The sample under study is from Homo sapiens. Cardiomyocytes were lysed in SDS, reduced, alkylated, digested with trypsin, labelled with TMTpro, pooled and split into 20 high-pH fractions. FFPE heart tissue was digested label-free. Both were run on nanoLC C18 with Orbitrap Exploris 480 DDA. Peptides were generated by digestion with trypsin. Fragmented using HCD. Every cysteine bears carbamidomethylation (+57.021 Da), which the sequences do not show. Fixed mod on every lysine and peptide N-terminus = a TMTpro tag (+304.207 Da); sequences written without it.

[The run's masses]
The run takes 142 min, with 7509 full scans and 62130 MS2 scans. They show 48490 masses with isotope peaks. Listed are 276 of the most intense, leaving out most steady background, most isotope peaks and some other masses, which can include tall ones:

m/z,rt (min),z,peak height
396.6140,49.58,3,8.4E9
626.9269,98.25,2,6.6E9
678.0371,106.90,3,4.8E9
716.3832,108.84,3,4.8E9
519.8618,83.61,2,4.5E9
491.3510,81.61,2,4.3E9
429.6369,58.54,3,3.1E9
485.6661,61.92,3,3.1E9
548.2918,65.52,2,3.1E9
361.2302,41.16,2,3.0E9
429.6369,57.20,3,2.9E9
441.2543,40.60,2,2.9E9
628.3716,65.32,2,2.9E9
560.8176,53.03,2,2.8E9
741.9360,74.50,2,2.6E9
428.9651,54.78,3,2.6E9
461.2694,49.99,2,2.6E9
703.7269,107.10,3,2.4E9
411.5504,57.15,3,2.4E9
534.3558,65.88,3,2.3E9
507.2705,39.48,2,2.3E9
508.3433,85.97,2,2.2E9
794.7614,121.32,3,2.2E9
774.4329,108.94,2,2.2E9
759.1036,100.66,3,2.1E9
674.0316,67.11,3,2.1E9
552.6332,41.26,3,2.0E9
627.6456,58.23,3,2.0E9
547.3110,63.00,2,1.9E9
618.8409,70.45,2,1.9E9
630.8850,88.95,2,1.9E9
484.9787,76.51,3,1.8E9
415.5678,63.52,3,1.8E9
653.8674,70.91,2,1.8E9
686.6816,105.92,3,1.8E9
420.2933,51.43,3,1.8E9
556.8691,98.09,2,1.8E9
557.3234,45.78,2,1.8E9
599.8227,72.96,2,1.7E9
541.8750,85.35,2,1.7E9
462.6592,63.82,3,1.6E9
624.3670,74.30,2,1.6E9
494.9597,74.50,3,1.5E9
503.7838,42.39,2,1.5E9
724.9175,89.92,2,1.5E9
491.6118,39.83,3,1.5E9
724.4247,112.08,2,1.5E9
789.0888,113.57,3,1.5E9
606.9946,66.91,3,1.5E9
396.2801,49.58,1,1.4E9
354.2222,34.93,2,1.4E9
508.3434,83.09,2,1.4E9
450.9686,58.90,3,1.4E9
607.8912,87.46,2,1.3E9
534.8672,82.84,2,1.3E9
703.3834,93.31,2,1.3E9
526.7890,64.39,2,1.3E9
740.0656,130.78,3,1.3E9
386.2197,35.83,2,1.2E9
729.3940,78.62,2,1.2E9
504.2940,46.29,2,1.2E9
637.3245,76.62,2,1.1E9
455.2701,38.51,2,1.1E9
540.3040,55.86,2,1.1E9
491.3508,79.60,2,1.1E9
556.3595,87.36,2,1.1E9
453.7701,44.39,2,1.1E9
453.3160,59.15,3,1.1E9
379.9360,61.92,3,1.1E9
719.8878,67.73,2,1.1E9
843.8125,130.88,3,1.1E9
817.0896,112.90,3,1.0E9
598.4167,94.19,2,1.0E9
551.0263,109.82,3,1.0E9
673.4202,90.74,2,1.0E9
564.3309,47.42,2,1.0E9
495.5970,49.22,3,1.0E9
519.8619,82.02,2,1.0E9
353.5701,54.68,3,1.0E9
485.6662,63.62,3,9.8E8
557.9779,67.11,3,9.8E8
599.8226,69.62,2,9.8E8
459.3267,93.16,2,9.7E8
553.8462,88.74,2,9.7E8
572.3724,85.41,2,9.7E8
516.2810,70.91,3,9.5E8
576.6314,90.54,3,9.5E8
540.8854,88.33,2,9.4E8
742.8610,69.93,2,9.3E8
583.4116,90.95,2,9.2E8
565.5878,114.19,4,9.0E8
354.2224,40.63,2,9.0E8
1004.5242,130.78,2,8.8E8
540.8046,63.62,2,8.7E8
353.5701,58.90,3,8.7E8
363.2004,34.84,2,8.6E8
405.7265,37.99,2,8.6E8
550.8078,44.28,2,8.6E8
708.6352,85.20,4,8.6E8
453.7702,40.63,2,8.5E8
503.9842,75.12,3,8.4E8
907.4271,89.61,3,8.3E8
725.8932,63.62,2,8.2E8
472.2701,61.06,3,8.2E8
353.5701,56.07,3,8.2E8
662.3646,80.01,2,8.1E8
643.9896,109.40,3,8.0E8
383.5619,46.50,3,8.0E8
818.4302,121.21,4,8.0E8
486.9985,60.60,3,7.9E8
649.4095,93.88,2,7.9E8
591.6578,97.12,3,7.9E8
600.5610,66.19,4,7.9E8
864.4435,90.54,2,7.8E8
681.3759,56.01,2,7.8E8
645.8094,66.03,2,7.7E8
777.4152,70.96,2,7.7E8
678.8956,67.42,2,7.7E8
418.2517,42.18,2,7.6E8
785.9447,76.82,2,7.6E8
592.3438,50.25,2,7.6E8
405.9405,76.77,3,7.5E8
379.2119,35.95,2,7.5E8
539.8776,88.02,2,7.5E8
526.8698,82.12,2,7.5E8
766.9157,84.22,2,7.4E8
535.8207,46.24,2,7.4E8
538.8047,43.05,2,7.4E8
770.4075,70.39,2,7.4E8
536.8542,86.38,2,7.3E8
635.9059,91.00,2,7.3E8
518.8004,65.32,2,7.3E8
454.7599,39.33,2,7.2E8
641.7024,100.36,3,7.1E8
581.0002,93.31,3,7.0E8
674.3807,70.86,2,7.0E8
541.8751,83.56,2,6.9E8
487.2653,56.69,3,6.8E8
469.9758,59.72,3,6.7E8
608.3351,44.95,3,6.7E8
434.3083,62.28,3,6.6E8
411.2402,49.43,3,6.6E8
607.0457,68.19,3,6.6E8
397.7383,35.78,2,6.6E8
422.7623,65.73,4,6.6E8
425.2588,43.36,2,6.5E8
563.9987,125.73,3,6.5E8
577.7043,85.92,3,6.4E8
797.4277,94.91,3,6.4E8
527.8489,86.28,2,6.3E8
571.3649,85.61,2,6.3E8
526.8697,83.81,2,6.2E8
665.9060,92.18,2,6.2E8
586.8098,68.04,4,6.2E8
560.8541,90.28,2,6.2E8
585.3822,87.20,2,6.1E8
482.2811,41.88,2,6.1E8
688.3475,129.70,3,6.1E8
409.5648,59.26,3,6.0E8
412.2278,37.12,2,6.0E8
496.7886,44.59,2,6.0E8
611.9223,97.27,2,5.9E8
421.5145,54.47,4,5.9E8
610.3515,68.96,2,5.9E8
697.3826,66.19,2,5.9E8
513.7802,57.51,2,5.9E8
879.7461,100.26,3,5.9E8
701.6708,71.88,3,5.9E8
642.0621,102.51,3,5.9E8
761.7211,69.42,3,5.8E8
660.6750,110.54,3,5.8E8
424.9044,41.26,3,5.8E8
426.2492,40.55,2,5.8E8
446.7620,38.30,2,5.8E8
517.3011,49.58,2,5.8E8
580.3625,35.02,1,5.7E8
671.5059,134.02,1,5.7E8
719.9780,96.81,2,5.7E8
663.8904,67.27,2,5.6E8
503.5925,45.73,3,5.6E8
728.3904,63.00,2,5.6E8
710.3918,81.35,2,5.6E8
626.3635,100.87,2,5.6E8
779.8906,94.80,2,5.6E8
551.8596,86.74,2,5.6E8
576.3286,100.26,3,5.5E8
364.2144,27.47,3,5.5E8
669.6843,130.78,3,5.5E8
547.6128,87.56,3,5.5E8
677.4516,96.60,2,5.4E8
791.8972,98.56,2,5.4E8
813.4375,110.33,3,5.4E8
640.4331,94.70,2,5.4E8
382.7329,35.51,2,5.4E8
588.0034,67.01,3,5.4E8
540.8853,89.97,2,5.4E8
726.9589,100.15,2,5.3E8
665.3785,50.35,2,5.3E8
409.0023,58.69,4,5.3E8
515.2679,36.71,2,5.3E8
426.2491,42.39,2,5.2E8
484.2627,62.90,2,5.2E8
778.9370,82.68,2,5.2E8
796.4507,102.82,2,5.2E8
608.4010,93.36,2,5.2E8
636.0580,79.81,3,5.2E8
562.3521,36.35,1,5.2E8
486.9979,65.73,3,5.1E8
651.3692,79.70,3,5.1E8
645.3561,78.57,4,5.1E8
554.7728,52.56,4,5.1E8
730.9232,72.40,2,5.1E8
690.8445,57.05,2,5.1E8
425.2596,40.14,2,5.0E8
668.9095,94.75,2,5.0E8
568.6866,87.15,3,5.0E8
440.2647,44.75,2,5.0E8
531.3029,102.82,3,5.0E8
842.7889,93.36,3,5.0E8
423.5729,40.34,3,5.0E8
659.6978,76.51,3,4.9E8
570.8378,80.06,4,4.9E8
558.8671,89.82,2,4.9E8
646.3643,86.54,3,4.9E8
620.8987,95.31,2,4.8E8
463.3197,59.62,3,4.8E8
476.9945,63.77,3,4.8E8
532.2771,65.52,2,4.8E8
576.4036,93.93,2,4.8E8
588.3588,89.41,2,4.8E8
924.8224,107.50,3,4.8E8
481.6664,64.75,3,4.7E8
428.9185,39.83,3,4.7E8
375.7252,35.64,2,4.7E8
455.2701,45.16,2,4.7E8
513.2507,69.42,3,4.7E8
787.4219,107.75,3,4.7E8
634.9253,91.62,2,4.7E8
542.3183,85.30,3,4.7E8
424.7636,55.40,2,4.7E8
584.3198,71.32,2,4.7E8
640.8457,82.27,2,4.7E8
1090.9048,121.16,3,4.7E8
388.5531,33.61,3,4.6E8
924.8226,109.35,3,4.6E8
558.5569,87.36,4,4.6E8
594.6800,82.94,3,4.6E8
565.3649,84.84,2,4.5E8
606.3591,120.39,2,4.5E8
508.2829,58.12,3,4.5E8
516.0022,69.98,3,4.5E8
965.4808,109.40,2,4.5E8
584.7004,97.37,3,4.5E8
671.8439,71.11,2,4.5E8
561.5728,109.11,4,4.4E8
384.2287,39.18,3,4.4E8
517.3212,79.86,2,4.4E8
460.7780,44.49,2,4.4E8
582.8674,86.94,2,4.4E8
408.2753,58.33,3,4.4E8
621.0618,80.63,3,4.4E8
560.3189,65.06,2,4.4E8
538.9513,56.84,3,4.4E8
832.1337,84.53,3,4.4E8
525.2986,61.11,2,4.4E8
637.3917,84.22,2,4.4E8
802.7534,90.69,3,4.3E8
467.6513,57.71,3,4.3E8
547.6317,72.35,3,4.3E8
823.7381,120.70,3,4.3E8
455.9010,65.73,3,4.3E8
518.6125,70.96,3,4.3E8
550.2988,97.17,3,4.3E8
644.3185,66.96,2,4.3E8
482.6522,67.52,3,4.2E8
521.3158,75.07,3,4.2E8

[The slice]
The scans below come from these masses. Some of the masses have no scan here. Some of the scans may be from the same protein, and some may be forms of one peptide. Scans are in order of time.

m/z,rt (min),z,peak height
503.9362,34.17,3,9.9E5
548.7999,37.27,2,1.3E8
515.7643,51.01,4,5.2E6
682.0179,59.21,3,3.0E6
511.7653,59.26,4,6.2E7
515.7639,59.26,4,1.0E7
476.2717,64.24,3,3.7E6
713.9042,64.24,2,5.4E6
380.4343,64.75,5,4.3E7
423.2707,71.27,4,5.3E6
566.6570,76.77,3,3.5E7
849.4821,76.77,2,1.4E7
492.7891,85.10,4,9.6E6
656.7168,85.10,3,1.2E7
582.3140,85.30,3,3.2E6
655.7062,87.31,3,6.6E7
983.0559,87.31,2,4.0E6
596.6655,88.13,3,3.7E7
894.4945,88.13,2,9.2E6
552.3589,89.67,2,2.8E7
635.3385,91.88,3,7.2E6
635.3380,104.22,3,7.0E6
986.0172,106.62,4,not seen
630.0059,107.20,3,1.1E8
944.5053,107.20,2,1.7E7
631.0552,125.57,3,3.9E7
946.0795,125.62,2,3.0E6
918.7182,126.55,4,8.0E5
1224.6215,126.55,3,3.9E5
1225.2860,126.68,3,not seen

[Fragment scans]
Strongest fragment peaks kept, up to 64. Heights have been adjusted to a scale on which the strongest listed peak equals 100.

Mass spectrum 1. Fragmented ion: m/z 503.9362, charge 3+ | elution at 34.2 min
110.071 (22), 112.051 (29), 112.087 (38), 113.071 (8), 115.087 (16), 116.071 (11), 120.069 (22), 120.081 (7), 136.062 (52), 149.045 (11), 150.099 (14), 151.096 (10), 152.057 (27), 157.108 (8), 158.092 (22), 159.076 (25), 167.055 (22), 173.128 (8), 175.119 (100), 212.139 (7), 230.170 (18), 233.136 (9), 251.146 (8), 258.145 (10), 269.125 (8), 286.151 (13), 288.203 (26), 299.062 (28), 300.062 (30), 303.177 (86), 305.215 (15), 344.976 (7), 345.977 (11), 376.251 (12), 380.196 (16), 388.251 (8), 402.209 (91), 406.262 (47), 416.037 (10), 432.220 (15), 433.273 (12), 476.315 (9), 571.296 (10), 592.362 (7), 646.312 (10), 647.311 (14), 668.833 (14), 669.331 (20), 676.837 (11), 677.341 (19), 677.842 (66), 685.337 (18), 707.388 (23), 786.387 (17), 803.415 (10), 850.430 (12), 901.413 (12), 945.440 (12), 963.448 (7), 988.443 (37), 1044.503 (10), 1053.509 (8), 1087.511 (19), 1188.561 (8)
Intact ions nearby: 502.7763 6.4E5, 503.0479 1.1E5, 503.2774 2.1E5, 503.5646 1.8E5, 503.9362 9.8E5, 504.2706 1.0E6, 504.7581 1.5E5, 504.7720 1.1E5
Candidates, best first: {"TVSDTNREQR": 0.99}
Peak labels: 112.087: imm(R-NH3), 157.108: y1-H2O, 158.092: y1-NH3, 175.119: y1, 286.151: y2-NH3, 303.177: y2, 305.215: cleaved tag, 402.209: y6++, 406.262: b1, 432.220: y3, 571.296: y4-NH3, 592.362: b3, 685.337: y5-NH3, 707.388: b4, 786.387: y6-NH3, 803.415: y6, 901.413: y7-NH3, 988.443: y8-NH3, 1087.511: y9-NH3

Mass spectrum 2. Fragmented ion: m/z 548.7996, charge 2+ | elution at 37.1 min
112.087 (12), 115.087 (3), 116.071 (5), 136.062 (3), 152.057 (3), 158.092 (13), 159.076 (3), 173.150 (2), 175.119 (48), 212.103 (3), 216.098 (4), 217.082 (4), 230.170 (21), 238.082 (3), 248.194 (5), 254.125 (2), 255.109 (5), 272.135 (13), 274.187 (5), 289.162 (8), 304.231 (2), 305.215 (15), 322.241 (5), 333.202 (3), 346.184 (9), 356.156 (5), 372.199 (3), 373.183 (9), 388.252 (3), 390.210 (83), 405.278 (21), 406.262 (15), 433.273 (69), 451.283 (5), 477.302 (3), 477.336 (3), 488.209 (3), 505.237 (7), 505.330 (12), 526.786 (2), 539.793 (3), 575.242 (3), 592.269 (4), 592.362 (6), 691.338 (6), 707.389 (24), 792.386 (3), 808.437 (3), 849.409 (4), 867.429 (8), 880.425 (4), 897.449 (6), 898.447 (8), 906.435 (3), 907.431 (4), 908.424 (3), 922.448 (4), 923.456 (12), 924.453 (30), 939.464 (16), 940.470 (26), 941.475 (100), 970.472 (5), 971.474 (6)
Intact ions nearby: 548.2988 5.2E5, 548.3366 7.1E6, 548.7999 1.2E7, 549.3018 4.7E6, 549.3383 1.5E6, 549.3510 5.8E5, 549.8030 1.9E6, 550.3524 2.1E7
Against scan 1, this peptide measures about 413.20 Da lighter. The peaks in common include that scan's b1, b3, b4 and y1. Shifted by that mass: that scan's y6 to 390.210 (y3 here).
Candidates, best first: {"TVSDTNR": 0.99}
Peak labels: 112.087: imm(R-NH3), 158.092: y1-NH3, 175.119: y1, 272.135: y2-NH3, 289.162: y2, 305.215: cleaved tag, 372.199: y3-H2O, 373.183: y3-NH3, 390.210: y3, 406.262: b1, 477.336: a2, 488.209: y4-NH3, 505.237: y4, 505.330: b2, 539.793: prec-H2O++, 575.242: y5-NH3, 592.269: y5, 592.362: b3, 691.338: y6, 707.389: b4, 808.437: b5

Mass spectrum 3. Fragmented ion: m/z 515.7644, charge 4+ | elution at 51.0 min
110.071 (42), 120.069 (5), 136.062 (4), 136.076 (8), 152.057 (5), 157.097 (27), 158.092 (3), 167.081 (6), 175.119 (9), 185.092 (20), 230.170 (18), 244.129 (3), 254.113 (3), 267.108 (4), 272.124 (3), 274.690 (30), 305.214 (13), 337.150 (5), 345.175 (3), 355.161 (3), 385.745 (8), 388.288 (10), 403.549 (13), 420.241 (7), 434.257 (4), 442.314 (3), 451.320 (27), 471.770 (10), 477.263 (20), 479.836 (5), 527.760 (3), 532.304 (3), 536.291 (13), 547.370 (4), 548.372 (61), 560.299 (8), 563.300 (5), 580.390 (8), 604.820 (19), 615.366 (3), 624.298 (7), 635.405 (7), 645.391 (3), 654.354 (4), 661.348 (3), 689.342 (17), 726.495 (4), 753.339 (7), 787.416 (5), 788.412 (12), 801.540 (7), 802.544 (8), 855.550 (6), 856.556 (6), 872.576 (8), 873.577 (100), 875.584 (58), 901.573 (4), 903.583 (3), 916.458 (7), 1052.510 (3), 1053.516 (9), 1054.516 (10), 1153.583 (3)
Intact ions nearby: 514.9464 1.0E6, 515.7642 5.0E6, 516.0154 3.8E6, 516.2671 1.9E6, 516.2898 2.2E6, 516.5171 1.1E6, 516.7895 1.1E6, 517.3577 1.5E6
Candidates, best first: {"DGM(ox)EVHEGDKYR": 0.99}
Peak labels: 110.071: imm(H), 136.076: imm(Y), 158.092: y1-NH3, 175.119: y1, 305.214: cleaved tag, 385.745: y3++, 403.549: y7+++, 420.241: b1, 434.257: y4-H2O++, 471.770: y5++, 477.263: b2, 536.291: y6++, 560.299: b3-CH4SO, 604.820: y7++, 624.298: b3, 654.354: y8++, 689.342: b4-CH4SO, 753.339: b4, 788.412: b5-CH4SO, 1054.516: b7-CH4SO

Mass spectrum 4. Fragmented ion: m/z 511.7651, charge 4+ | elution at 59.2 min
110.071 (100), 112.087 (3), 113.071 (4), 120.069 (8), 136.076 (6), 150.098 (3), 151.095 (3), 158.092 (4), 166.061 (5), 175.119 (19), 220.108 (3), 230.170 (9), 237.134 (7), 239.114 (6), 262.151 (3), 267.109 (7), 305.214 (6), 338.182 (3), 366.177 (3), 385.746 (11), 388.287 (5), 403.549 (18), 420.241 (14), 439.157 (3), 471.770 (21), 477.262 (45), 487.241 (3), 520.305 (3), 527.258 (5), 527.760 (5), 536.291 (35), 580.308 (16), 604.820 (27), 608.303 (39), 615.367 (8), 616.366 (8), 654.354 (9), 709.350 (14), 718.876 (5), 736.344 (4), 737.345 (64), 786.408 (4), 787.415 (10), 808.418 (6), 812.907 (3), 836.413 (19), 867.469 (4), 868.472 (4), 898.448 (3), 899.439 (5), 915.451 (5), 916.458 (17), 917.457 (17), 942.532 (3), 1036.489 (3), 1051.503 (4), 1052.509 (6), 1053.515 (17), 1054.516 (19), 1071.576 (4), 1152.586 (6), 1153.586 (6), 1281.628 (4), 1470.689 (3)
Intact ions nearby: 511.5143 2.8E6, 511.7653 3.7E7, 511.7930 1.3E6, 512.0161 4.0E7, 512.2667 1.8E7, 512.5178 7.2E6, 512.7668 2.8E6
Compared with scan 3, the neutral mass is about 16.00 Da lighter. Recurring here: that scan's b2, y1, y3++, y5++, y6++, y7++, y7+++ and y8++. Moved by the same mass: that scan's b3 to 608.303, b4 to 737.345.
Candidates, best first: {"DGMEVHEGDKYR": 0.99}
Peak labels: 110.071: imm(H), 112.087: imm(R-NH3), 136.076: imm(Y), 158.092: y1-NH3, 175.119: y1, 237.134: int. VH, 239.114: int. HE-CO, 267.109: int. HE, 305.214: cleaved tag, 338.182: y2, 366.177: int. EVH, 385.746: y3++, 403.549: y7+++, 420.241: b1, 439.157: int. HEGD, 471.770: y5++, 477.262: b2, 487.241: b6++, 536.291: y6++, 580.308: a3, 604.820: y7++, 608.303: b3, 654.354: y8++, 709.350: a4, 718.876: y9++, 737.345: b4, 808.418: a5, 812.907: y11++, 836.413: b5, 942.532: y5, 1071.576: y6

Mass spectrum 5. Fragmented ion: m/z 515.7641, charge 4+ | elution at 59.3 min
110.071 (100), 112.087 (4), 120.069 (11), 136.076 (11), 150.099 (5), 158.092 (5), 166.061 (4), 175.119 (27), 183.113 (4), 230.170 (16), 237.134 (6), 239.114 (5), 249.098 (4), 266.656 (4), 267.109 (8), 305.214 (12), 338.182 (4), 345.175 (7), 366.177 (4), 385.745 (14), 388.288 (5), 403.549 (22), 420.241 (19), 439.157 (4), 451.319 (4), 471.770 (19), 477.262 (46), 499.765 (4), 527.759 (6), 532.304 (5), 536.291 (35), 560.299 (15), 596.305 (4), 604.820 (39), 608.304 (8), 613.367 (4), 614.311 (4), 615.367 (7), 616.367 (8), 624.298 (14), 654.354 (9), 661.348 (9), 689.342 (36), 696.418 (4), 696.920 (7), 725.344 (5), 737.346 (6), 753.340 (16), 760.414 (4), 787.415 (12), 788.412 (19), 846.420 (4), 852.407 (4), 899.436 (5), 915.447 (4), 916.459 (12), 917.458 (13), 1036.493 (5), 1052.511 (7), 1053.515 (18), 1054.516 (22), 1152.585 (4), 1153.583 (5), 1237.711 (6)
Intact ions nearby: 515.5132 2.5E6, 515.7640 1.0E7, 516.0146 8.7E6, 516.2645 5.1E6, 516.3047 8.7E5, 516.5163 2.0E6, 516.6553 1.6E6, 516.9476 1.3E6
The same precursor as scan 3, but 8 min later. Recurring here: that scan's b4, y1, y3++, y5++, y6++, y7++, y7+++ and y8++.
Candidates, best first: {"DGM(ox)EVHEGDKYR": 0.99}
Peak labels: 110.071: imm(H), 112.087: imm(R-NH3), 136.076: imm(Y), 158.092: y1-NH3, 175.119: y1, 237.134: int. VH, 239.114: int. HE-CO, 249.098: int. HE-H2O, 267.109: int. HE, 305.214: cleaved tag, 338.182: y2, 366.177: int. EVH, 385.745: y3++, 403.549: y7+++, 420.241: b1, 439.157: int. HEGD, 471.770: y5++, 477.262: b2, 499.765: prec-CH4SO++++, 536.291: y6++, 560.299: b3-CH4SO, 596.305: a3, 604.820: y7++, 624.298: b3, 654.354: y8++, 689.342: b4-CH4SO, 725.344: a4, 753.340: b4, 788.412: b5-CH4SO, 852.407: b5, 1054.516: b7-CH4SO

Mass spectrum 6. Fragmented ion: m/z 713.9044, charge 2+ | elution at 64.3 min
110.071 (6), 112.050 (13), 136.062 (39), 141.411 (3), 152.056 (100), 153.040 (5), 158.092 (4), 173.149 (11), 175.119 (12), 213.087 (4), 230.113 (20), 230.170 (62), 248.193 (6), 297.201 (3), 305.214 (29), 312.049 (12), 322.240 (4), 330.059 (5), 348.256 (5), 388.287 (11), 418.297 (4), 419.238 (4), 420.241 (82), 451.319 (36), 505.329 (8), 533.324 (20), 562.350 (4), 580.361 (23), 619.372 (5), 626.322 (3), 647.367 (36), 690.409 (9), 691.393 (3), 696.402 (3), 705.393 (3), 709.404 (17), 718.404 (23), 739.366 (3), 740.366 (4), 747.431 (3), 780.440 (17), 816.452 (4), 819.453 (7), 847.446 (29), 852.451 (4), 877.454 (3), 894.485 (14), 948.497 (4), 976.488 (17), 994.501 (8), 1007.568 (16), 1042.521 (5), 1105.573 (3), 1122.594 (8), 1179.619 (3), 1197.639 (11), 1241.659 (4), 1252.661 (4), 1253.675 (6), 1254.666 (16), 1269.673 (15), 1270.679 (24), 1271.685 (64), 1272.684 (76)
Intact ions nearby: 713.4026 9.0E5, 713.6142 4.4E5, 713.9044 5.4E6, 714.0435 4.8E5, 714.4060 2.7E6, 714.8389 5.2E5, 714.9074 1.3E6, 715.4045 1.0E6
Candidates, best first: {"DINAEEK": 0.50, "DLNAEEK": 0.50}
Peak labels, taking the likeliest candidate: 305.214: cleaved tag, 420.241: b1, 451.319: y1, 505.329: a2, 533.324: b2, 562.350: y2-H2O, 580.361: y2, 619.372: a3, 647.367: b3, 690.409: a4, 691.393: y3-H2O, 705.393: prec-NH3++, 709.404: y3, 718.404: b4, 780.440: y4, 819.453: a5, 847.446: b5, 877.454: y5-NH3, 894.485: y5, 948.497: a6, 976.488: b6, 1007.568: y6

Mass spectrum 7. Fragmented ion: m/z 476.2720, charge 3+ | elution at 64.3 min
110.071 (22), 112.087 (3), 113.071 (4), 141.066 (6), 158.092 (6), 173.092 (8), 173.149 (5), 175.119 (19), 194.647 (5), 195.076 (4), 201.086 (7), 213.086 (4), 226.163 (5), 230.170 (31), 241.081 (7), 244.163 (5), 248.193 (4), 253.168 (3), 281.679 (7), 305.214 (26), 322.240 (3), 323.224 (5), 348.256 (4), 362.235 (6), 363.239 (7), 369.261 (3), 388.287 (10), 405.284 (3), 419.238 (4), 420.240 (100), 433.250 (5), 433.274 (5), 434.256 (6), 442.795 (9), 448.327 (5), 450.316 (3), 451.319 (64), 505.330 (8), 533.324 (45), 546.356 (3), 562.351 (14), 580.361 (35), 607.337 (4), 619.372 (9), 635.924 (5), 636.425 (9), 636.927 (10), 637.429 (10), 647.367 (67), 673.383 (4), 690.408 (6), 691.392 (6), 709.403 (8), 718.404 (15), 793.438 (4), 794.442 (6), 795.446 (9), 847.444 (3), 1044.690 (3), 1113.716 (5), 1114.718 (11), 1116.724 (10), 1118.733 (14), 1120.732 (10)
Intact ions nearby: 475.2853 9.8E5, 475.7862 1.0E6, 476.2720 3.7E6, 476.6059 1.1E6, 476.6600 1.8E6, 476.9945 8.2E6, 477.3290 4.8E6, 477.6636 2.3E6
Candidates, best first: {"DINAEEK": 0.50, "DLNAEEK": 0.50}
Peak labels, taking the likeliest candidate: 173.092: int. AE-CO, 201.086: int. AE, 226.163: y1++, 281.679: y2-H2O++, 305.214: cleaved tag, 420.240: b1, 451.319: y1, 505.330: a2, 533.324: b2, 562.351: y2-H2O, 580.361: y2, 619.372: a3, 647.367: b3, 690.408: a4, 691.392: y3-H2O, 709.403: y3, 718.404: b4, 847.444: b5

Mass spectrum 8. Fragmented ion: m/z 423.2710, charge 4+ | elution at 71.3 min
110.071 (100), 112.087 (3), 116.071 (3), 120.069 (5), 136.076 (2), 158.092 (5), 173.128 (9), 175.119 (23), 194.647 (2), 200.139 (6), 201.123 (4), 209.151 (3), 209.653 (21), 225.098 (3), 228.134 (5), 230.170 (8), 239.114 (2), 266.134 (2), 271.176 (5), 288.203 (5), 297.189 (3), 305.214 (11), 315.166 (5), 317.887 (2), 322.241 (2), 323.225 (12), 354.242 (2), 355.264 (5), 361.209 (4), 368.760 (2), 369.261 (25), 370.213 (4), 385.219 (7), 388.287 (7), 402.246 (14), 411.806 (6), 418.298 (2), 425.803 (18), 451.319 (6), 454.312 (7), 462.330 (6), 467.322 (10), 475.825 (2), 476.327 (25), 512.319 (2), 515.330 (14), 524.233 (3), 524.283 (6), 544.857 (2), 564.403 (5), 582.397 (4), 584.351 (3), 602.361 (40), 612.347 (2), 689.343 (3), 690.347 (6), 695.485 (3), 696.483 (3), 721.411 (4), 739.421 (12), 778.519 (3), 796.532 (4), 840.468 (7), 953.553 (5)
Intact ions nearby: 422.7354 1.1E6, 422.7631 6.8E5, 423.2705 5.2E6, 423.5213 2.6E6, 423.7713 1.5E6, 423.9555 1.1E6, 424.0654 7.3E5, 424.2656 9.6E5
Candidates, best first: {"KLTHSLNIR": 0.99}
Peak labels: 110.071: imm(H), 112.087: imm(R-NH3), 158.092: y1-NH3, 173.128: int. SL-CO, 175.119: y1, 200.139: int. LN-CO, 201.123: int. SL, 225.098: int. HS, 228.134: int. LN, 239.114: int. TH, 271.176: y2-NH3, 288.203: y2, 305.214: cleaved tag, 315.166: int. SLN, 361.209: y6-H2O++, 369.261: b1++, 370.213: y6++, 385.219: y3-NH3, 402.246: y3, 425.803: b2++, 467.322: b3-H2O++, 476.327: b3++, 515.330: y4, 544.857: b4++, 584.351: y5-H2O, 602.361: y5, 721.411: y6-H2O, 739.421: y6, 840.468: y7, 953.553: y8

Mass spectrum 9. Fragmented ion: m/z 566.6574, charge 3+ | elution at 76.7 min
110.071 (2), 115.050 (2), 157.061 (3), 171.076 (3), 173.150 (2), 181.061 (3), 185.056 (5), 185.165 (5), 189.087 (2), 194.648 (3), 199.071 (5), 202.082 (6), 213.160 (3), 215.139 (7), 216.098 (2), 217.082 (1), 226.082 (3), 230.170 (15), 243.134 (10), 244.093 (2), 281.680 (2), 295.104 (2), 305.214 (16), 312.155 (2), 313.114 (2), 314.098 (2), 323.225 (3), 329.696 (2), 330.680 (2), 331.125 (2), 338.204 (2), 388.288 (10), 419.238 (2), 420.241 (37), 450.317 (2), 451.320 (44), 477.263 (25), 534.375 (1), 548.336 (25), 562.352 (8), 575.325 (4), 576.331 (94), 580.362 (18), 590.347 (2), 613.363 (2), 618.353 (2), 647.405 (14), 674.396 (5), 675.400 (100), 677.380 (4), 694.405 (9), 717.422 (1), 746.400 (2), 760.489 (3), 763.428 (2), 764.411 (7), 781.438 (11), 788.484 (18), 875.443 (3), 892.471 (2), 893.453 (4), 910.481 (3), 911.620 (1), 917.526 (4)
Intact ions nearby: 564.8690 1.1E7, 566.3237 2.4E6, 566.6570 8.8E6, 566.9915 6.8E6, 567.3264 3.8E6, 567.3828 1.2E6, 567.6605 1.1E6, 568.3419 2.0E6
Candidates, best first: {"N(deam)GVVLESNEK": 0.99}
Peak labels: 185.165: int. VL-CO, 189.087: int. ES-CO, 199.071: int. ES-H2O, 202.082: int. SN, 213.160: int. VL, 215.139: int. LE-CO, 216.098: int. NE-CO, 217.082: int. ES, 226.082: int. NE-H2O, 243.134: int. LE, 244.093: int. NE, 281.680: y2-H2O++, 305.214: cleaved tag, 313.114: int. ESN-H2O, 331.125: int. ESN, 420.241: b1, 451.320: y1, 477.263: b2, 548.336: a3, 562.352: y2-H2O, 576.331: b3, 580.362: y2, 647.405: a4, 675.400: b4, 677.380: y3-NH3, 694.405: y3, 760.489: a5, 763.428: y4-H2O, 764.411: y4-NH3, 781.438: y4, 788.484: b5, 892.471: y5-H2O, 893.453: y5-NH3, 910.481: y5, 917.526: b6

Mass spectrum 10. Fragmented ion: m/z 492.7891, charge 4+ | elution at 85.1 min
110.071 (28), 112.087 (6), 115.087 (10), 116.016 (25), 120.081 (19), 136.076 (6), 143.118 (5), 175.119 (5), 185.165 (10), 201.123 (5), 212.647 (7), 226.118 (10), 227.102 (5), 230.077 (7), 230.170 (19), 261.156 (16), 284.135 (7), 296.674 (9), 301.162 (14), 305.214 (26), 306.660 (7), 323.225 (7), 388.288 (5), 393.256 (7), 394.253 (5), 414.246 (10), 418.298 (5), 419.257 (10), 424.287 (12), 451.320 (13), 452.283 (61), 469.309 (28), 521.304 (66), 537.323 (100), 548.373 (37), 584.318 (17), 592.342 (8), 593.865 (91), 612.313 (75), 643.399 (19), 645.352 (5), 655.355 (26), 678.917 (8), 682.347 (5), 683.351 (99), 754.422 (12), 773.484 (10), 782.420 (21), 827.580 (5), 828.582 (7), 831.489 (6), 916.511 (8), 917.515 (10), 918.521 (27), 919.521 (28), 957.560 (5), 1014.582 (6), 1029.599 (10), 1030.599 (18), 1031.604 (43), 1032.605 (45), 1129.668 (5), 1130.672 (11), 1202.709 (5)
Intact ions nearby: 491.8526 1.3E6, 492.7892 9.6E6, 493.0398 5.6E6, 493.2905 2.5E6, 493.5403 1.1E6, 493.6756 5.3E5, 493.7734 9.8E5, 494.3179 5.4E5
Candidates, best first: {"FCAVISGRPQPK": 0.99}
Peak labels: 112.087: imm(R-NH3), 120.081: imm(F), 201.123: int. IS, 226.118: int. PQ, 301.162: int. SGR, 305.214: cleaved tag, 414.246: int. ISGR, 424.287: a1, 451.320: y1, 452.283: b1, 537.323: y7++, 548.373: y2, 584.318: a2, 593.865: y8++, 612.313: b2, 643.399: y9++, 655.355: a3, 678.917: y10++, 683.351: b3, 754.422: a4, 773.484: y4, 782.420: b4

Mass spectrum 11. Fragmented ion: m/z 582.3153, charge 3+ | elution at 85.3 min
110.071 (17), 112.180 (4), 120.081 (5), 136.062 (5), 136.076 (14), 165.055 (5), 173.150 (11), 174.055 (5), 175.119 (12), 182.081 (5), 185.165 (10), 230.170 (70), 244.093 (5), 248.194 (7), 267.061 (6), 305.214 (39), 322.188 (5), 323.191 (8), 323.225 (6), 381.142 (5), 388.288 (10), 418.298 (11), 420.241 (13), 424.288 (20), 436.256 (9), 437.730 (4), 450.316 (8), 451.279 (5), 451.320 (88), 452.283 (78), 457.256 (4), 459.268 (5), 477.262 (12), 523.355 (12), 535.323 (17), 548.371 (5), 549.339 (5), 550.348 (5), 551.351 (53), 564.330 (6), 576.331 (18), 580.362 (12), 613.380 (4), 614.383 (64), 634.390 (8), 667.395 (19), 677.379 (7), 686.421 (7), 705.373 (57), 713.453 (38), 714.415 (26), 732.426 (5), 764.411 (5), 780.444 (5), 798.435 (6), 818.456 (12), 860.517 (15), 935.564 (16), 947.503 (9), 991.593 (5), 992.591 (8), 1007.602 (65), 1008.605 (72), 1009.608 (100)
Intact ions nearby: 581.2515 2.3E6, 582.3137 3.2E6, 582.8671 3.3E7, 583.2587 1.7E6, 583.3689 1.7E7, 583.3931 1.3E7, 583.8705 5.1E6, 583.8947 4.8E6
Candidates, best first: {"N(deam)GVEIEMSEK": 0.99}
Peak labels: 305.214: cleaved tag, 420.241: b1, 451.320: y1, 477.262: b2, 576.331: b3, 580.362: y2, 667.395: y3, 677.379: a4, 705.373: b4, 798.435: y4, 818.456: b5, 947.503: b6

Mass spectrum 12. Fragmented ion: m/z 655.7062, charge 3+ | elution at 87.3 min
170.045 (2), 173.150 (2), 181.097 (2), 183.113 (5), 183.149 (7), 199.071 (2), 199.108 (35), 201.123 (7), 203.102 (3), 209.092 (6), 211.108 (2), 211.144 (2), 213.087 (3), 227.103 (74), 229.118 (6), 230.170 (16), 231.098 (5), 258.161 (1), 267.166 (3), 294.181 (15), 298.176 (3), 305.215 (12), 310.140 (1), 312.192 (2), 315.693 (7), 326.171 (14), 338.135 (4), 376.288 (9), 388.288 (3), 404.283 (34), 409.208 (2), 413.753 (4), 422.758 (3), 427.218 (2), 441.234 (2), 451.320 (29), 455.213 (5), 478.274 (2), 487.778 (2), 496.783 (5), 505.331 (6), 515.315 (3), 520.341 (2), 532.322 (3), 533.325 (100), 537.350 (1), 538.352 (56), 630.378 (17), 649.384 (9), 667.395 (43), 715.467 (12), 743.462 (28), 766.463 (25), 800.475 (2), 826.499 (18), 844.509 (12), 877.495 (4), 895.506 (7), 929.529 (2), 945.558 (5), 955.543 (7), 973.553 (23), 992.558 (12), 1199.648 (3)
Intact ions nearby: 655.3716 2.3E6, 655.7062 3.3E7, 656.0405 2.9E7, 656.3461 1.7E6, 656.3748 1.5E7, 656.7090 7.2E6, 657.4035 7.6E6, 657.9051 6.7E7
Candidates, best first: {"VEPITEPEVESK": 0.99}
Peak labels: 183.149: int. PI-CO, 199.108: int. EP-CO, 201.123: int. EV-CO, 203.102: int. TE-CO, 209.092: int. EP-H2O, 211.108: int. EV-H2O, 211.144: int. PI, 213.087: int. TE-H2O, 227.103: int. EP, 229.118: int. EV, 231.098: int. TE, 294.181: int. PIT-H2O, 305.215: cleaved tag, 312.192: int. PIT, 326.171: int. PEV, 376.288: a1, 404.283: b1, 441.234: int. EPIT, 451.320: y1, 455.213: int. EPEV, 487.778: y6-H2O++, 496.783: y6++, 505.331: a2, 515.315: b2-H2O, 520.341: y2-H2O, 533.325: b2, 538.352: y2, 630.378: b3, 649.384: y3-H2O, 667.395: y3, 715.467: a4, 743.462: b4, 766.463: y4, 826.499: b5-H2O, 844.509: b5, 877.495: y5-H2O, 895.506: y5, 945.558: a6, 955.543: b6-H2O, 973.553: b6, 992.558: y6, 1199.648: b8

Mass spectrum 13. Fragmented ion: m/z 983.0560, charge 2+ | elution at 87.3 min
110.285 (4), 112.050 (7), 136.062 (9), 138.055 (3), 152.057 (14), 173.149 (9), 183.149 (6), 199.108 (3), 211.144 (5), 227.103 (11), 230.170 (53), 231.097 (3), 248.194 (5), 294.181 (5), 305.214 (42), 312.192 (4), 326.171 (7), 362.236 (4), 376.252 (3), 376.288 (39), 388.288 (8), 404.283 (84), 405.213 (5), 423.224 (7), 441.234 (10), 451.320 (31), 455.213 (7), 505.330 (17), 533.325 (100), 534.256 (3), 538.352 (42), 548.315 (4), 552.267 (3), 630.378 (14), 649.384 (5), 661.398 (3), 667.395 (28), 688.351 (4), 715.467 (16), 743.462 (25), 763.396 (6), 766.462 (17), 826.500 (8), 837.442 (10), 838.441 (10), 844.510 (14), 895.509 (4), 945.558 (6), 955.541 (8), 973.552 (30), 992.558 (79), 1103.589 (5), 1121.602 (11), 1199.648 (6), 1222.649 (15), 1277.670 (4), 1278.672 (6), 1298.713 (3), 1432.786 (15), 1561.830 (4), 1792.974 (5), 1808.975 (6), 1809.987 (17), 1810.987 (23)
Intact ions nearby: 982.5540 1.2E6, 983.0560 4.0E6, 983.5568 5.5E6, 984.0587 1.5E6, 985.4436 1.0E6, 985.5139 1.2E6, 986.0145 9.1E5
Same neutral mass as scan 12, at another charge and at about the same time. Shared peaks include scan 12's b6, b8, y1, y2, y3, y4, y5 and y6.
Candidates, best first: {"VEPITEPEVESK": 0.99}
Peak labels: 183.149: int. PI-CO, 199.108: int. EP-CO, 211.144: int. PI, 227.103: int. EP, 231.097: int. TE, 294.181: int. PIT-H2O, 305.214: cleaved tag, 312.192: int. PIT, 326.171: int. PEV, 376.288: a1, 404.283: b1, 441.234: int. EPIT, 451.320: y1, 455.213: int. EPEV, 505.330: a2, 533.325: b2, 538.352: y2, 630.378: b3, 649.384: y3-H2O, 667.395: y3, 715.467: a4, 743.462: b4, 766.462: y4, 826.500: b5-H2O, 844.510: b5, 895.509: y5, 945.558: a6, 955.541: b6-H2O, 973.552: b6, 992.558: y6, 1103.589: y7-H2O, 1121.602: y7, 1199.648: b8, 1222.649: y8, 1298.713: b9, 1432.786: y10, 1561.830: y11

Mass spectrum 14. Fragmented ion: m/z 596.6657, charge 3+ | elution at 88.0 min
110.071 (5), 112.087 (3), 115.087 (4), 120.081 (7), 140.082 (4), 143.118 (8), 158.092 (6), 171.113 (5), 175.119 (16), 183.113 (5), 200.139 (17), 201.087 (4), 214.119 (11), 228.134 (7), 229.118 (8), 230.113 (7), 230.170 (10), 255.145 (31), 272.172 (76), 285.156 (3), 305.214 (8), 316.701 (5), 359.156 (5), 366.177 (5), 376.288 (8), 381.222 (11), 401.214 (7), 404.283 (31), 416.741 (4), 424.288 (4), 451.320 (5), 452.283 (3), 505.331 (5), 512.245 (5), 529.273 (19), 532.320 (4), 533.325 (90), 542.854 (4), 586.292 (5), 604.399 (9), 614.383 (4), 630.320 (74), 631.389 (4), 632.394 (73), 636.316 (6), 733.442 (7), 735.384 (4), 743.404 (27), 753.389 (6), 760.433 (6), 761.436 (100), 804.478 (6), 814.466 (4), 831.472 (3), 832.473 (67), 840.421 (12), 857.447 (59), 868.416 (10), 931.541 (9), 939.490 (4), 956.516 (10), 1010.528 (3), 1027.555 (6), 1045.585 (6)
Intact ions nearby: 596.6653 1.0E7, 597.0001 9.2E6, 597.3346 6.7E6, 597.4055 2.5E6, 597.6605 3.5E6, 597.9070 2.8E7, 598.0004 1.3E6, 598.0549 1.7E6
Candidates, best first: {"VEVEAVNITQEPR": 0.99}
Peak labels: 112.087: imm(R-NH3), 143.118: int. AV-CO, 158.092: y1-NH3, 171.113: int. AV, 175.119: y1, 200.139: int. NI-CO, 201.087: int. EA, 214.119: int. VN, 228.134: int. NI, 229.118: int. EV, 230.113: int. TQ, 255.145: y2-NH3, 272.172: y2, 285.156: int. AVN, 305.214: cleaved tag, 359.156: int. TQE, 376.288: a1, 401.214: y3, 404.283: b1, 505.331: a2, 512.245: y4-NH3, 529.273: y4, 533.325: b2, 604.399: a3, 614.383: b3-H2O, 630.320: y5, 632.394: b3, 733.442: a4, 743.404: y6, 761.436: b4, 804.478: a5, 814.466: b5-H2O, 832.473: b5, 840.421: y7-NH3, 857.447: y7, 931.541: b6, 939.490: y8-NH3, 956.516: y8, 1010.528: y9-NH3, 1027.555: y9, 1045.585: b7

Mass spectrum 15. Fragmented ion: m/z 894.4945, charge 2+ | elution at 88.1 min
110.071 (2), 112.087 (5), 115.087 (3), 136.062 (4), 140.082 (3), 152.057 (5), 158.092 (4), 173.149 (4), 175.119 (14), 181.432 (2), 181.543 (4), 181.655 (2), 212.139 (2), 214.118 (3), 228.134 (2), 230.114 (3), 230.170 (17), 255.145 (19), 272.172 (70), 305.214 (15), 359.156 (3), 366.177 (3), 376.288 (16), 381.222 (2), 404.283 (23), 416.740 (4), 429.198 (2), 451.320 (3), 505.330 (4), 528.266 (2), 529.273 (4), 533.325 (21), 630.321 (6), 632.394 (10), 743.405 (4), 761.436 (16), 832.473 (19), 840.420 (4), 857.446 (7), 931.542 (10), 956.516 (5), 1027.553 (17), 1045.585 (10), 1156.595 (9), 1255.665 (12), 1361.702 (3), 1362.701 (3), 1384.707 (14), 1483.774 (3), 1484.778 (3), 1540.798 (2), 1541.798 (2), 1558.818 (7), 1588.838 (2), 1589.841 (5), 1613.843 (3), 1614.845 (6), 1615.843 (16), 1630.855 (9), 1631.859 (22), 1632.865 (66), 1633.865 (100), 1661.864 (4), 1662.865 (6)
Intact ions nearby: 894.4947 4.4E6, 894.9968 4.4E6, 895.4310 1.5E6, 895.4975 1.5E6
The same neutral mass as scan 14, in a different charge state and at about the same time. The peaks in common include that scan's y1, y2, y4, y5, y6, y7, y8 and y9.
Candidates, best first: {"VEVEAVNITQEPR": 0.99}
Peak labels: 112.087: imm(R-NH3), 158.092: y1-NH3, 175.119: y1, 214.118: int. VN, 228.134: int. NI, 230.114: int. TQ, 255.145: y2-NH3, 272.172: y2, 305.214: cleaved tag, 359.156: int. TQE, 376.288: a1, 404.283: b1, 429.198: int. EVEA, 505.330: a2, 529.273: y4, 533.325: b2, 630.321: y5, 632.394: b3, 743.405: y6, 761.436: b4, 832.473: b5, 840.420: y7-NH3, 857.446: y7, 931.542: b6, 956.516: y8, 1027.553: y9, 1045.585: b7, 1156.595: y10, 1255.665: y11, 1384.707: y12

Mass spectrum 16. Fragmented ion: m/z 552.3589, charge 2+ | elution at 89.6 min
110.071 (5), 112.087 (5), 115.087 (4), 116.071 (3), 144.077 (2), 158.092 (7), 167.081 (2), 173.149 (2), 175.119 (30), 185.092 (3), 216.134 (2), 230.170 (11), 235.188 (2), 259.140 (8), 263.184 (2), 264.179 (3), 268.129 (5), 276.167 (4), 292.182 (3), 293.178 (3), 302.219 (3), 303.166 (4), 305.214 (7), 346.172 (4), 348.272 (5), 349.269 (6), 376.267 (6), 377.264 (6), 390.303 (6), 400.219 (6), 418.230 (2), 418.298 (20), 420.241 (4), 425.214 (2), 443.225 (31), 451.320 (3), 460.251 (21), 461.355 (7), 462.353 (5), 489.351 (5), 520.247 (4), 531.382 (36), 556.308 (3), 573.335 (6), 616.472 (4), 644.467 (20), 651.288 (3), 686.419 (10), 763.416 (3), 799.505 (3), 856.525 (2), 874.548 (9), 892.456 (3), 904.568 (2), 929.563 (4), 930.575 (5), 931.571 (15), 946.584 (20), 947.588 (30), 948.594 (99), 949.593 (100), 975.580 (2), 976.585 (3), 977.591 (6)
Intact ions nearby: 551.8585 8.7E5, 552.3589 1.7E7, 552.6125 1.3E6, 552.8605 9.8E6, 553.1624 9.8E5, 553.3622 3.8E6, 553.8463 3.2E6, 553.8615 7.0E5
Candidates, best first: {"LLIPSTR": 0.95}
Peak labels: 112.087: imm(R-NH3), 158.092: y1-NH3, 175.119: y1, 259.140: y2-NH3, 276.167: y2, 305.214: cleaved tag, 346.172: y3-NH3, 390.303: a1, 418.298: b1, 443.225: y4-NH3, 460.251: y4, 531.382: b2, 556.308: y5-NH3, 573.335: y5, 616.472: a3, 644.467: b3, 686.419: y6

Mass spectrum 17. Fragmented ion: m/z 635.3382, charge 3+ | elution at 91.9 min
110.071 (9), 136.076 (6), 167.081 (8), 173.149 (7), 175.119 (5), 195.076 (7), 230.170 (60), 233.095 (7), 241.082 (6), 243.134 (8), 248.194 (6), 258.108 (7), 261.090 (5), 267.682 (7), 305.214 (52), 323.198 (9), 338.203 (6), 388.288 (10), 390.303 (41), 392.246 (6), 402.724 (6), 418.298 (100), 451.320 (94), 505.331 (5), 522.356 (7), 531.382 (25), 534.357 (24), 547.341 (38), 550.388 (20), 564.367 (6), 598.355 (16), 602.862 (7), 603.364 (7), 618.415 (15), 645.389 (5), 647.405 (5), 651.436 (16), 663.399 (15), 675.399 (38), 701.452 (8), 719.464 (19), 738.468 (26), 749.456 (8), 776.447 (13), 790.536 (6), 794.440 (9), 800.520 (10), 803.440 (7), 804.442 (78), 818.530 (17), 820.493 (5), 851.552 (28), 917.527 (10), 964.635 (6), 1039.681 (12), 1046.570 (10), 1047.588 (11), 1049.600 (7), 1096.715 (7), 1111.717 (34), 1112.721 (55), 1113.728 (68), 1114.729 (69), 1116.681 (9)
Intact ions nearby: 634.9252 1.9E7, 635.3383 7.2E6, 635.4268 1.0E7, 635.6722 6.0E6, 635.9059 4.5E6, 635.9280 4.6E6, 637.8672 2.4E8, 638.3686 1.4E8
Candidates, best first: {"IEQEIEMEM(ox)K": 0.95}
Peak labels: 305.214: cleaved tag, 390.303: a1, 418.298: b1, 451.320: y1, 534.357: y2-CH4SO, 547.341: b2, 598.355: y2, 647.405: a3, 663.399: y3-CH4SO, 675.399: b3, 776.447: a4, 794.440: y4-CH4SO, 804.442: b4, 917.527: b5, 1046.570: b6

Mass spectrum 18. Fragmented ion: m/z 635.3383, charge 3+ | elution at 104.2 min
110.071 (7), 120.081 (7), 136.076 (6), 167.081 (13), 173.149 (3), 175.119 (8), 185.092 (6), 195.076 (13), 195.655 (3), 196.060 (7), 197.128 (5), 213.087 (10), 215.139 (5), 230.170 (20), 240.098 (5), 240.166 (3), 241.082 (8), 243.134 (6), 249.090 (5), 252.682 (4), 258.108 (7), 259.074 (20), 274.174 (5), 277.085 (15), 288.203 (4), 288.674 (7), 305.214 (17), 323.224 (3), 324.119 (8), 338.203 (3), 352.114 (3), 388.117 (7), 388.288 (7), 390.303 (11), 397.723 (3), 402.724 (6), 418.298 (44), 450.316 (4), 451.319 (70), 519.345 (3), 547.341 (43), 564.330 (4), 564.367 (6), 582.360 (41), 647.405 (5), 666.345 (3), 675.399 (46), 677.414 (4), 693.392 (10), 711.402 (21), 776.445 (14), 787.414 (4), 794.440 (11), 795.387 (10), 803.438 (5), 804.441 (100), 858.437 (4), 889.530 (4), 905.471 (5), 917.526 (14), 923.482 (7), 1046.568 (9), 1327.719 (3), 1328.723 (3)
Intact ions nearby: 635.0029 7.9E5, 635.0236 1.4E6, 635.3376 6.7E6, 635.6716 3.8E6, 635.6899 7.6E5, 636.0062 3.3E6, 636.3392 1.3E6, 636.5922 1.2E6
The same precursor as scan 17, but 12 min later. A modification may sit on another residue here, which would move the fragments between the two sites. Shared peaks include scan 17's b1, b2, b3, b4, b5, b6 and y1.
Candidates, best first: {"IEQEIEM(ox)EMK": 0.99}
Peak labels: 215.139: int. EI-CO, 240.098: int. EQ-H2O, 243.134: int. EI, 249.090: int. EM(ox)-CO, 258.108: int. EQ, 259.074: int. EM(ox)-H2O, 277.085: int. EM(ox), 305.214: cleaved tag, 390.303: a1, 418.298: b1, 451.319: y1, 519.345: a2, 547.341: b2, 582.360: y2, 647.405: a3, 675.399: b3, 693.392: y3-H2O, 711.402: y3, 776.445: a4, 787.414: b4-NH3, 794.440: y4-CH4SO, 804.441: b4, 858.437: y4, 889.530: a5, 917.526: b5, 923.482: y5-CH4SO, 1046.568: b6

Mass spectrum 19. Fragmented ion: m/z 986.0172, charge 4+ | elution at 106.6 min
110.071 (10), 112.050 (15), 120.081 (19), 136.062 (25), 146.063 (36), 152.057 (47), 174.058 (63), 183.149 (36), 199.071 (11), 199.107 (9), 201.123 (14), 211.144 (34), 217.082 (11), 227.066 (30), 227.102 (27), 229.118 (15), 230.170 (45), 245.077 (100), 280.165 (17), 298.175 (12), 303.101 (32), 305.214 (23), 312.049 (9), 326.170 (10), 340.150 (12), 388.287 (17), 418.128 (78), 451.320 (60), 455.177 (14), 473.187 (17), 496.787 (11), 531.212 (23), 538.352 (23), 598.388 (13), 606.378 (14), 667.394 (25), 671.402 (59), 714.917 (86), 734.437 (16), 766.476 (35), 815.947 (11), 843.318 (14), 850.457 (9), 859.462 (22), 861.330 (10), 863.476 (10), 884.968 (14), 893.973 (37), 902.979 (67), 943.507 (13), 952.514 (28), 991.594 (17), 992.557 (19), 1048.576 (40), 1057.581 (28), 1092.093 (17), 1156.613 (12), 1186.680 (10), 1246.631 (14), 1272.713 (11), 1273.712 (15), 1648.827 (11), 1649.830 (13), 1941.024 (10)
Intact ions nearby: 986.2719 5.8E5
Candidates, best first: {"TSLQEEMDSFSGSQKVEP(ox)ITEPEVESK via the M+1 peak": 0.65, "TSLQEEM(ox)DSFSGSQKVEPITEPEVESK via the M+1 peak": 0.20}
Peak labels, taking the likeliest candidate: 120.081: imm(F), 305.214: cleaved tag, 451.320: y1, 496.787: y6++, 538.352: y2, 606.378: b3, 667.394: y3, 734.437: b4, 863.476: b5, 992.557: y6, 1246.631: b17++

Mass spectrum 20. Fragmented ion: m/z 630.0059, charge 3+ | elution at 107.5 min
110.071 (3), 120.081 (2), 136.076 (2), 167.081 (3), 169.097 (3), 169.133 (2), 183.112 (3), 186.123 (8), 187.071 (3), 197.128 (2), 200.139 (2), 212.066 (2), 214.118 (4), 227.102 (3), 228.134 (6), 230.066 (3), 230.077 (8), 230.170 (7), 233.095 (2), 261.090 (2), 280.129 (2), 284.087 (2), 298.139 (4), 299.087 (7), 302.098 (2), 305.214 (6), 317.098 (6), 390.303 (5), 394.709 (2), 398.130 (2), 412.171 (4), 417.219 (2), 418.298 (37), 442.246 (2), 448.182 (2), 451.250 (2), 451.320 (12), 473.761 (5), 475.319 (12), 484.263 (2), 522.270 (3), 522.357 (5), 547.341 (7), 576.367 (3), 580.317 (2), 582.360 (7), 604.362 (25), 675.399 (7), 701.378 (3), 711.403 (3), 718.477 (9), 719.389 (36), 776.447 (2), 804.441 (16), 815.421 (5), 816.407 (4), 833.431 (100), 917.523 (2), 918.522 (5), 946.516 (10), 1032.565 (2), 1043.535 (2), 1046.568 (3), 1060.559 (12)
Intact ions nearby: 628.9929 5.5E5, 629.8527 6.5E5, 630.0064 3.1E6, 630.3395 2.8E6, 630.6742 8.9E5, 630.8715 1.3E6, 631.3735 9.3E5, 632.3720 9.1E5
Against scan 17, the neutral mass is about 16.00 Da lighter. The peaks in common include scan 17's b1, b2, b3, b4, b5, b6 and y1. Moved by the same mass: scan 17's y2 to 582.360.
Candidates, best first: {"IEQEIEMEMK": 0.99}
Peak labels: 305.214: cleaved tag, 390.303: a1, 418.298: b1, 451.320: y1, 547.341: b2, 582.360: y2, 675.399: b3, 711.403: y3, 776.447: a4, 804.441: b4, 917.523: b5, 1046.568: b6

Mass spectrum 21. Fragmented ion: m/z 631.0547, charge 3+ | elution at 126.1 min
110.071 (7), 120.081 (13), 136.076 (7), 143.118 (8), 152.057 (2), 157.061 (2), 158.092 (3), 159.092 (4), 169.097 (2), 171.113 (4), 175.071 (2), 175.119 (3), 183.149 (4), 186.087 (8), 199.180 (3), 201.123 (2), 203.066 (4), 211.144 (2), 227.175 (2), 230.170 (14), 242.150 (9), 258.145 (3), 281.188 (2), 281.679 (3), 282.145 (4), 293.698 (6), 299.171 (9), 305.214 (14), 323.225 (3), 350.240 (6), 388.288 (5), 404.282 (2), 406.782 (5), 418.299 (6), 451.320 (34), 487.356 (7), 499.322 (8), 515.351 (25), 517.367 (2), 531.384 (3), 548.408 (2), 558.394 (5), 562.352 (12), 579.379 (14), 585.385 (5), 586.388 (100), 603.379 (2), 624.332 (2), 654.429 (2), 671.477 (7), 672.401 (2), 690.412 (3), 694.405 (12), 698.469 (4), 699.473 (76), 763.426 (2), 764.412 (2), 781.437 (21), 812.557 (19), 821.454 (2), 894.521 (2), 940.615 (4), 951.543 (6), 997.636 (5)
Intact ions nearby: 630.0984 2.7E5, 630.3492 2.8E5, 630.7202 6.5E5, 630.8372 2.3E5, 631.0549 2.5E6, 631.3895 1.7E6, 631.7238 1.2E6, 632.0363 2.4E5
Candidates, best first: {"PIAILQGLSDQK": 0.99}
Peak labels: 143.118: int. GL-CO, 158.092: int. QG-CO, 171.113: int. GL, 175.071: int. SD-CO, 186.087: int. QG, 199.180: int. IL-CO, 201.123: int. LS, 203.066: int. SD, 227.175: int. IL, 242.150: int. LQ, 258.145: int. GLS, 281.679: y2-NH3++, 299.171: int. LQG, 305.214: cleaved tag, 451.320: y1, 487.356: a2, 515.351: b2, 558.394: a3, 562.352: y2-NH3, 579.379: y2, 586.388: b3, 671.477: a4, 694.405: y3, 699.473: b4, 763.426: y4-H2O, 764.412: y4-NH3, 781.437: y4, 812.557: b5, 894.521: y5, 940.615: b6, 951.543: y6, 997.636: b7

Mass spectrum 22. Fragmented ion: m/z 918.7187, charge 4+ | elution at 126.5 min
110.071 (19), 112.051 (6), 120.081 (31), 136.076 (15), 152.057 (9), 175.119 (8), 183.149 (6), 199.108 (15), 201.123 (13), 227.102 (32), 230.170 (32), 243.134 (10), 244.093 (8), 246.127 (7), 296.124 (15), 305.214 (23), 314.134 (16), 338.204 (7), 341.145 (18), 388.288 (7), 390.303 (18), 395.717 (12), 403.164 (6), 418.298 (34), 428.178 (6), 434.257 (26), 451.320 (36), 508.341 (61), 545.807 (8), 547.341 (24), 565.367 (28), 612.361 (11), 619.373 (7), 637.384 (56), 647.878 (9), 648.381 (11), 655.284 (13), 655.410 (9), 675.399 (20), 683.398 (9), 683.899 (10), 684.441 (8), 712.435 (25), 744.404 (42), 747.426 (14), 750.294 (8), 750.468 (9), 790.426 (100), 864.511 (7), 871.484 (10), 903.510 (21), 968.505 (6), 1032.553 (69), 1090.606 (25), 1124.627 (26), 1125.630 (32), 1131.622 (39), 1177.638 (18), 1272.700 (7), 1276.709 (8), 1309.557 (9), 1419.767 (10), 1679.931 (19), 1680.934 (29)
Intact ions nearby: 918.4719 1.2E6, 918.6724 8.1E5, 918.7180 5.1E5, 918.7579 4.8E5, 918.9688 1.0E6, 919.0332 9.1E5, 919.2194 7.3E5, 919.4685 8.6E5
Candidates, best first: {"ELQDIEVPESYSGELECIVSPENIEGK": 0.99}
Peak labels: 136.076: imm(Y), 199.108: int. PE-CO, 227.102: int. PE, 243.134: int. IE, 244.093: int. QD, 296.124: int. PES-H2O, 305.214: cleaved tag, 314.134: int. PES, 341.145: int. PEN, 403.164: int. LEC, 428.178: int. SPEN, 434.257: b1, 451.320: y1, 508.341: y2, 545.807: y7++, 547.341: b2, 619.373: y3-H2O, 637.384: y3, 675.399: b3, 750.468: y4, 790.426: b4, 864.511: y5, 903.510: b5, 1032.553: b6, 1090.606: y7, 1131.622: b7, 1177.638: y8, 1276.709: y9
Looks chimeric with: IFFPGVSEFGK, 2+, precursor 918.53. Ions: 565.367: b2, 655.410: y3, 712.435: b3, 871.484: y5, 1124.627: y8

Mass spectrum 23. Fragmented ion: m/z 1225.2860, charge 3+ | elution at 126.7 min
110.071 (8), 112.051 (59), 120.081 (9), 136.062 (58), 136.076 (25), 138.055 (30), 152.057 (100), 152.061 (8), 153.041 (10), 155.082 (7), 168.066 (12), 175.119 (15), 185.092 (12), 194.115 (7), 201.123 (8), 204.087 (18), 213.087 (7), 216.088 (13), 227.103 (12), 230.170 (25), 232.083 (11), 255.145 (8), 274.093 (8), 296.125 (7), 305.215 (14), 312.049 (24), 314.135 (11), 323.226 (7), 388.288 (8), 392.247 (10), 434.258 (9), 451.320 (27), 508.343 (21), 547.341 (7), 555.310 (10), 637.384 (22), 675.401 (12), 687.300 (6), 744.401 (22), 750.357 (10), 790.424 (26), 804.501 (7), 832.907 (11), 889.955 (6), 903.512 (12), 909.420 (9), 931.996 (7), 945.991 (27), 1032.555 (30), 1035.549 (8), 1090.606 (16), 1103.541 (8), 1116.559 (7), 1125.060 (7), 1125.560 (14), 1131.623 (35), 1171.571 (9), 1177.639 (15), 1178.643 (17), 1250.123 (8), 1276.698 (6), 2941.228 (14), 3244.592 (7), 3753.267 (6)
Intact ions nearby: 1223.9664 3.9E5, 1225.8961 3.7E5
Candidates, best first: {"ELQDIEVPESYSGELECIVSPENIEGK via the M+2 peak": 0.99}
Peak labels: 136.076: imm(Y), 296.125: int. PES-H2O, 305.215: cleaved tag, 314.135: int. PES, 434.258: b1, 451.320: y1, 508.343: y2, 547.341: b2, 637.384: y3, 675.401: b3, 790.424: b4, 903.512: b5, 1032.555: b6, 1090.606: y7, 1131.623: b7, 1177.639: y8, 1178.643: y8 13C, 1276.698: y9

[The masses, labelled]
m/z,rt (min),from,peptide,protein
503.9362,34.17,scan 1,TVSDTNREQR,TTN
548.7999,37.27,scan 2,TVSDTNR,TTN
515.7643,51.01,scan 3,DGM(ox)EVHEGDKYR,TTN
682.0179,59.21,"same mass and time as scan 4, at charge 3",DGMEVHEGDKYR,TTN
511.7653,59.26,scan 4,DGMEVHEGDKYR,TTN
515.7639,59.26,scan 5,DGM(ox)EVHEGDKYR,TTN
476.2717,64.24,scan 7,DINAEEK (I or L uncertain),TTN (or a close relative)
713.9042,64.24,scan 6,DINAEEK (I or L uncertain),TTN (or a close relative)
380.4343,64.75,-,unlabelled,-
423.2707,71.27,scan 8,KLTHSLNIR,TTN
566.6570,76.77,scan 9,N(deam)GVVLESNEK,TTN
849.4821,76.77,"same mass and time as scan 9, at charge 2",N(deam)GVVLESNEK,TTN
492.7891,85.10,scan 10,FCAVISGRPQPK,TTN
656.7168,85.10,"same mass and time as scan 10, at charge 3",FCAVISGRPQPK,TTN
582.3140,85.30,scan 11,N(deam)GVEIEMSEK,TTN
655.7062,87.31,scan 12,VEPITEPEVESK,TTN
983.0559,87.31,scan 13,VEPITEPEVESK,TTN
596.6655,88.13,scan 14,VEVEAVNITQEPR,TTN
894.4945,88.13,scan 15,VEVEAVNITQEPR,TTN
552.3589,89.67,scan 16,LLIPSTR,TTN
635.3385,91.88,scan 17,IEQEIEMEM(ox)K,TTN
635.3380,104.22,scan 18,IEQEIEM(ox)EMK,TTN
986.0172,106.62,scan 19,TSLQEEMDSFSGSQKVEP(ox)ITEPEVESK via the M+1 peak (site uncertain),TTN
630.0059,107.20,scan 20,IEQEIEMEMK,TTN
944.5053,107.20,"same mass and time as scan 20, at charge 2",IEQEIEMEMK,TTN
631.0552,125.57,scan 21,PIAILQGLSDQK,TTN
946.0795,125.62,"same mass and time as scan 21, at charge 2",PIAILQGLSDQK,TTN
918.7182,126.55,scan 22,ELQDIEVPESYSGELECIVSPENIEGK,TTN
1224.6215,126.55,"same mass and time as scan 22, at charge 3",ELQDIEVPESYSGELECIVSPENIEGK,TTN
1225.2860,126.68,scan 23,ELQDIEVPESYSGELECIVSPENIEGK via the M+2 peak,TTN

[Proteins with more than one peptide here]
- Scans 1, 2, 3, 4, 5, 6, 7, 8, 9, 10, 11, 12, 13, 14, 15, 16, 17, 18, 19, 20, 21, 22 and 23: 15 peptides of Titin (TTN, Q8WZ42). These scans cover residues 2210-2221, 2272-2298, 2355-2366, 2743-2752, 2917-2926, 2977-2983, 3020-3028, 3114-3120, 3258-3269, 3444-3453, 3923-3932, 4108-4120 and 4184-4210 of its 34350 residues. 1 of the peptides could also come from a close relative.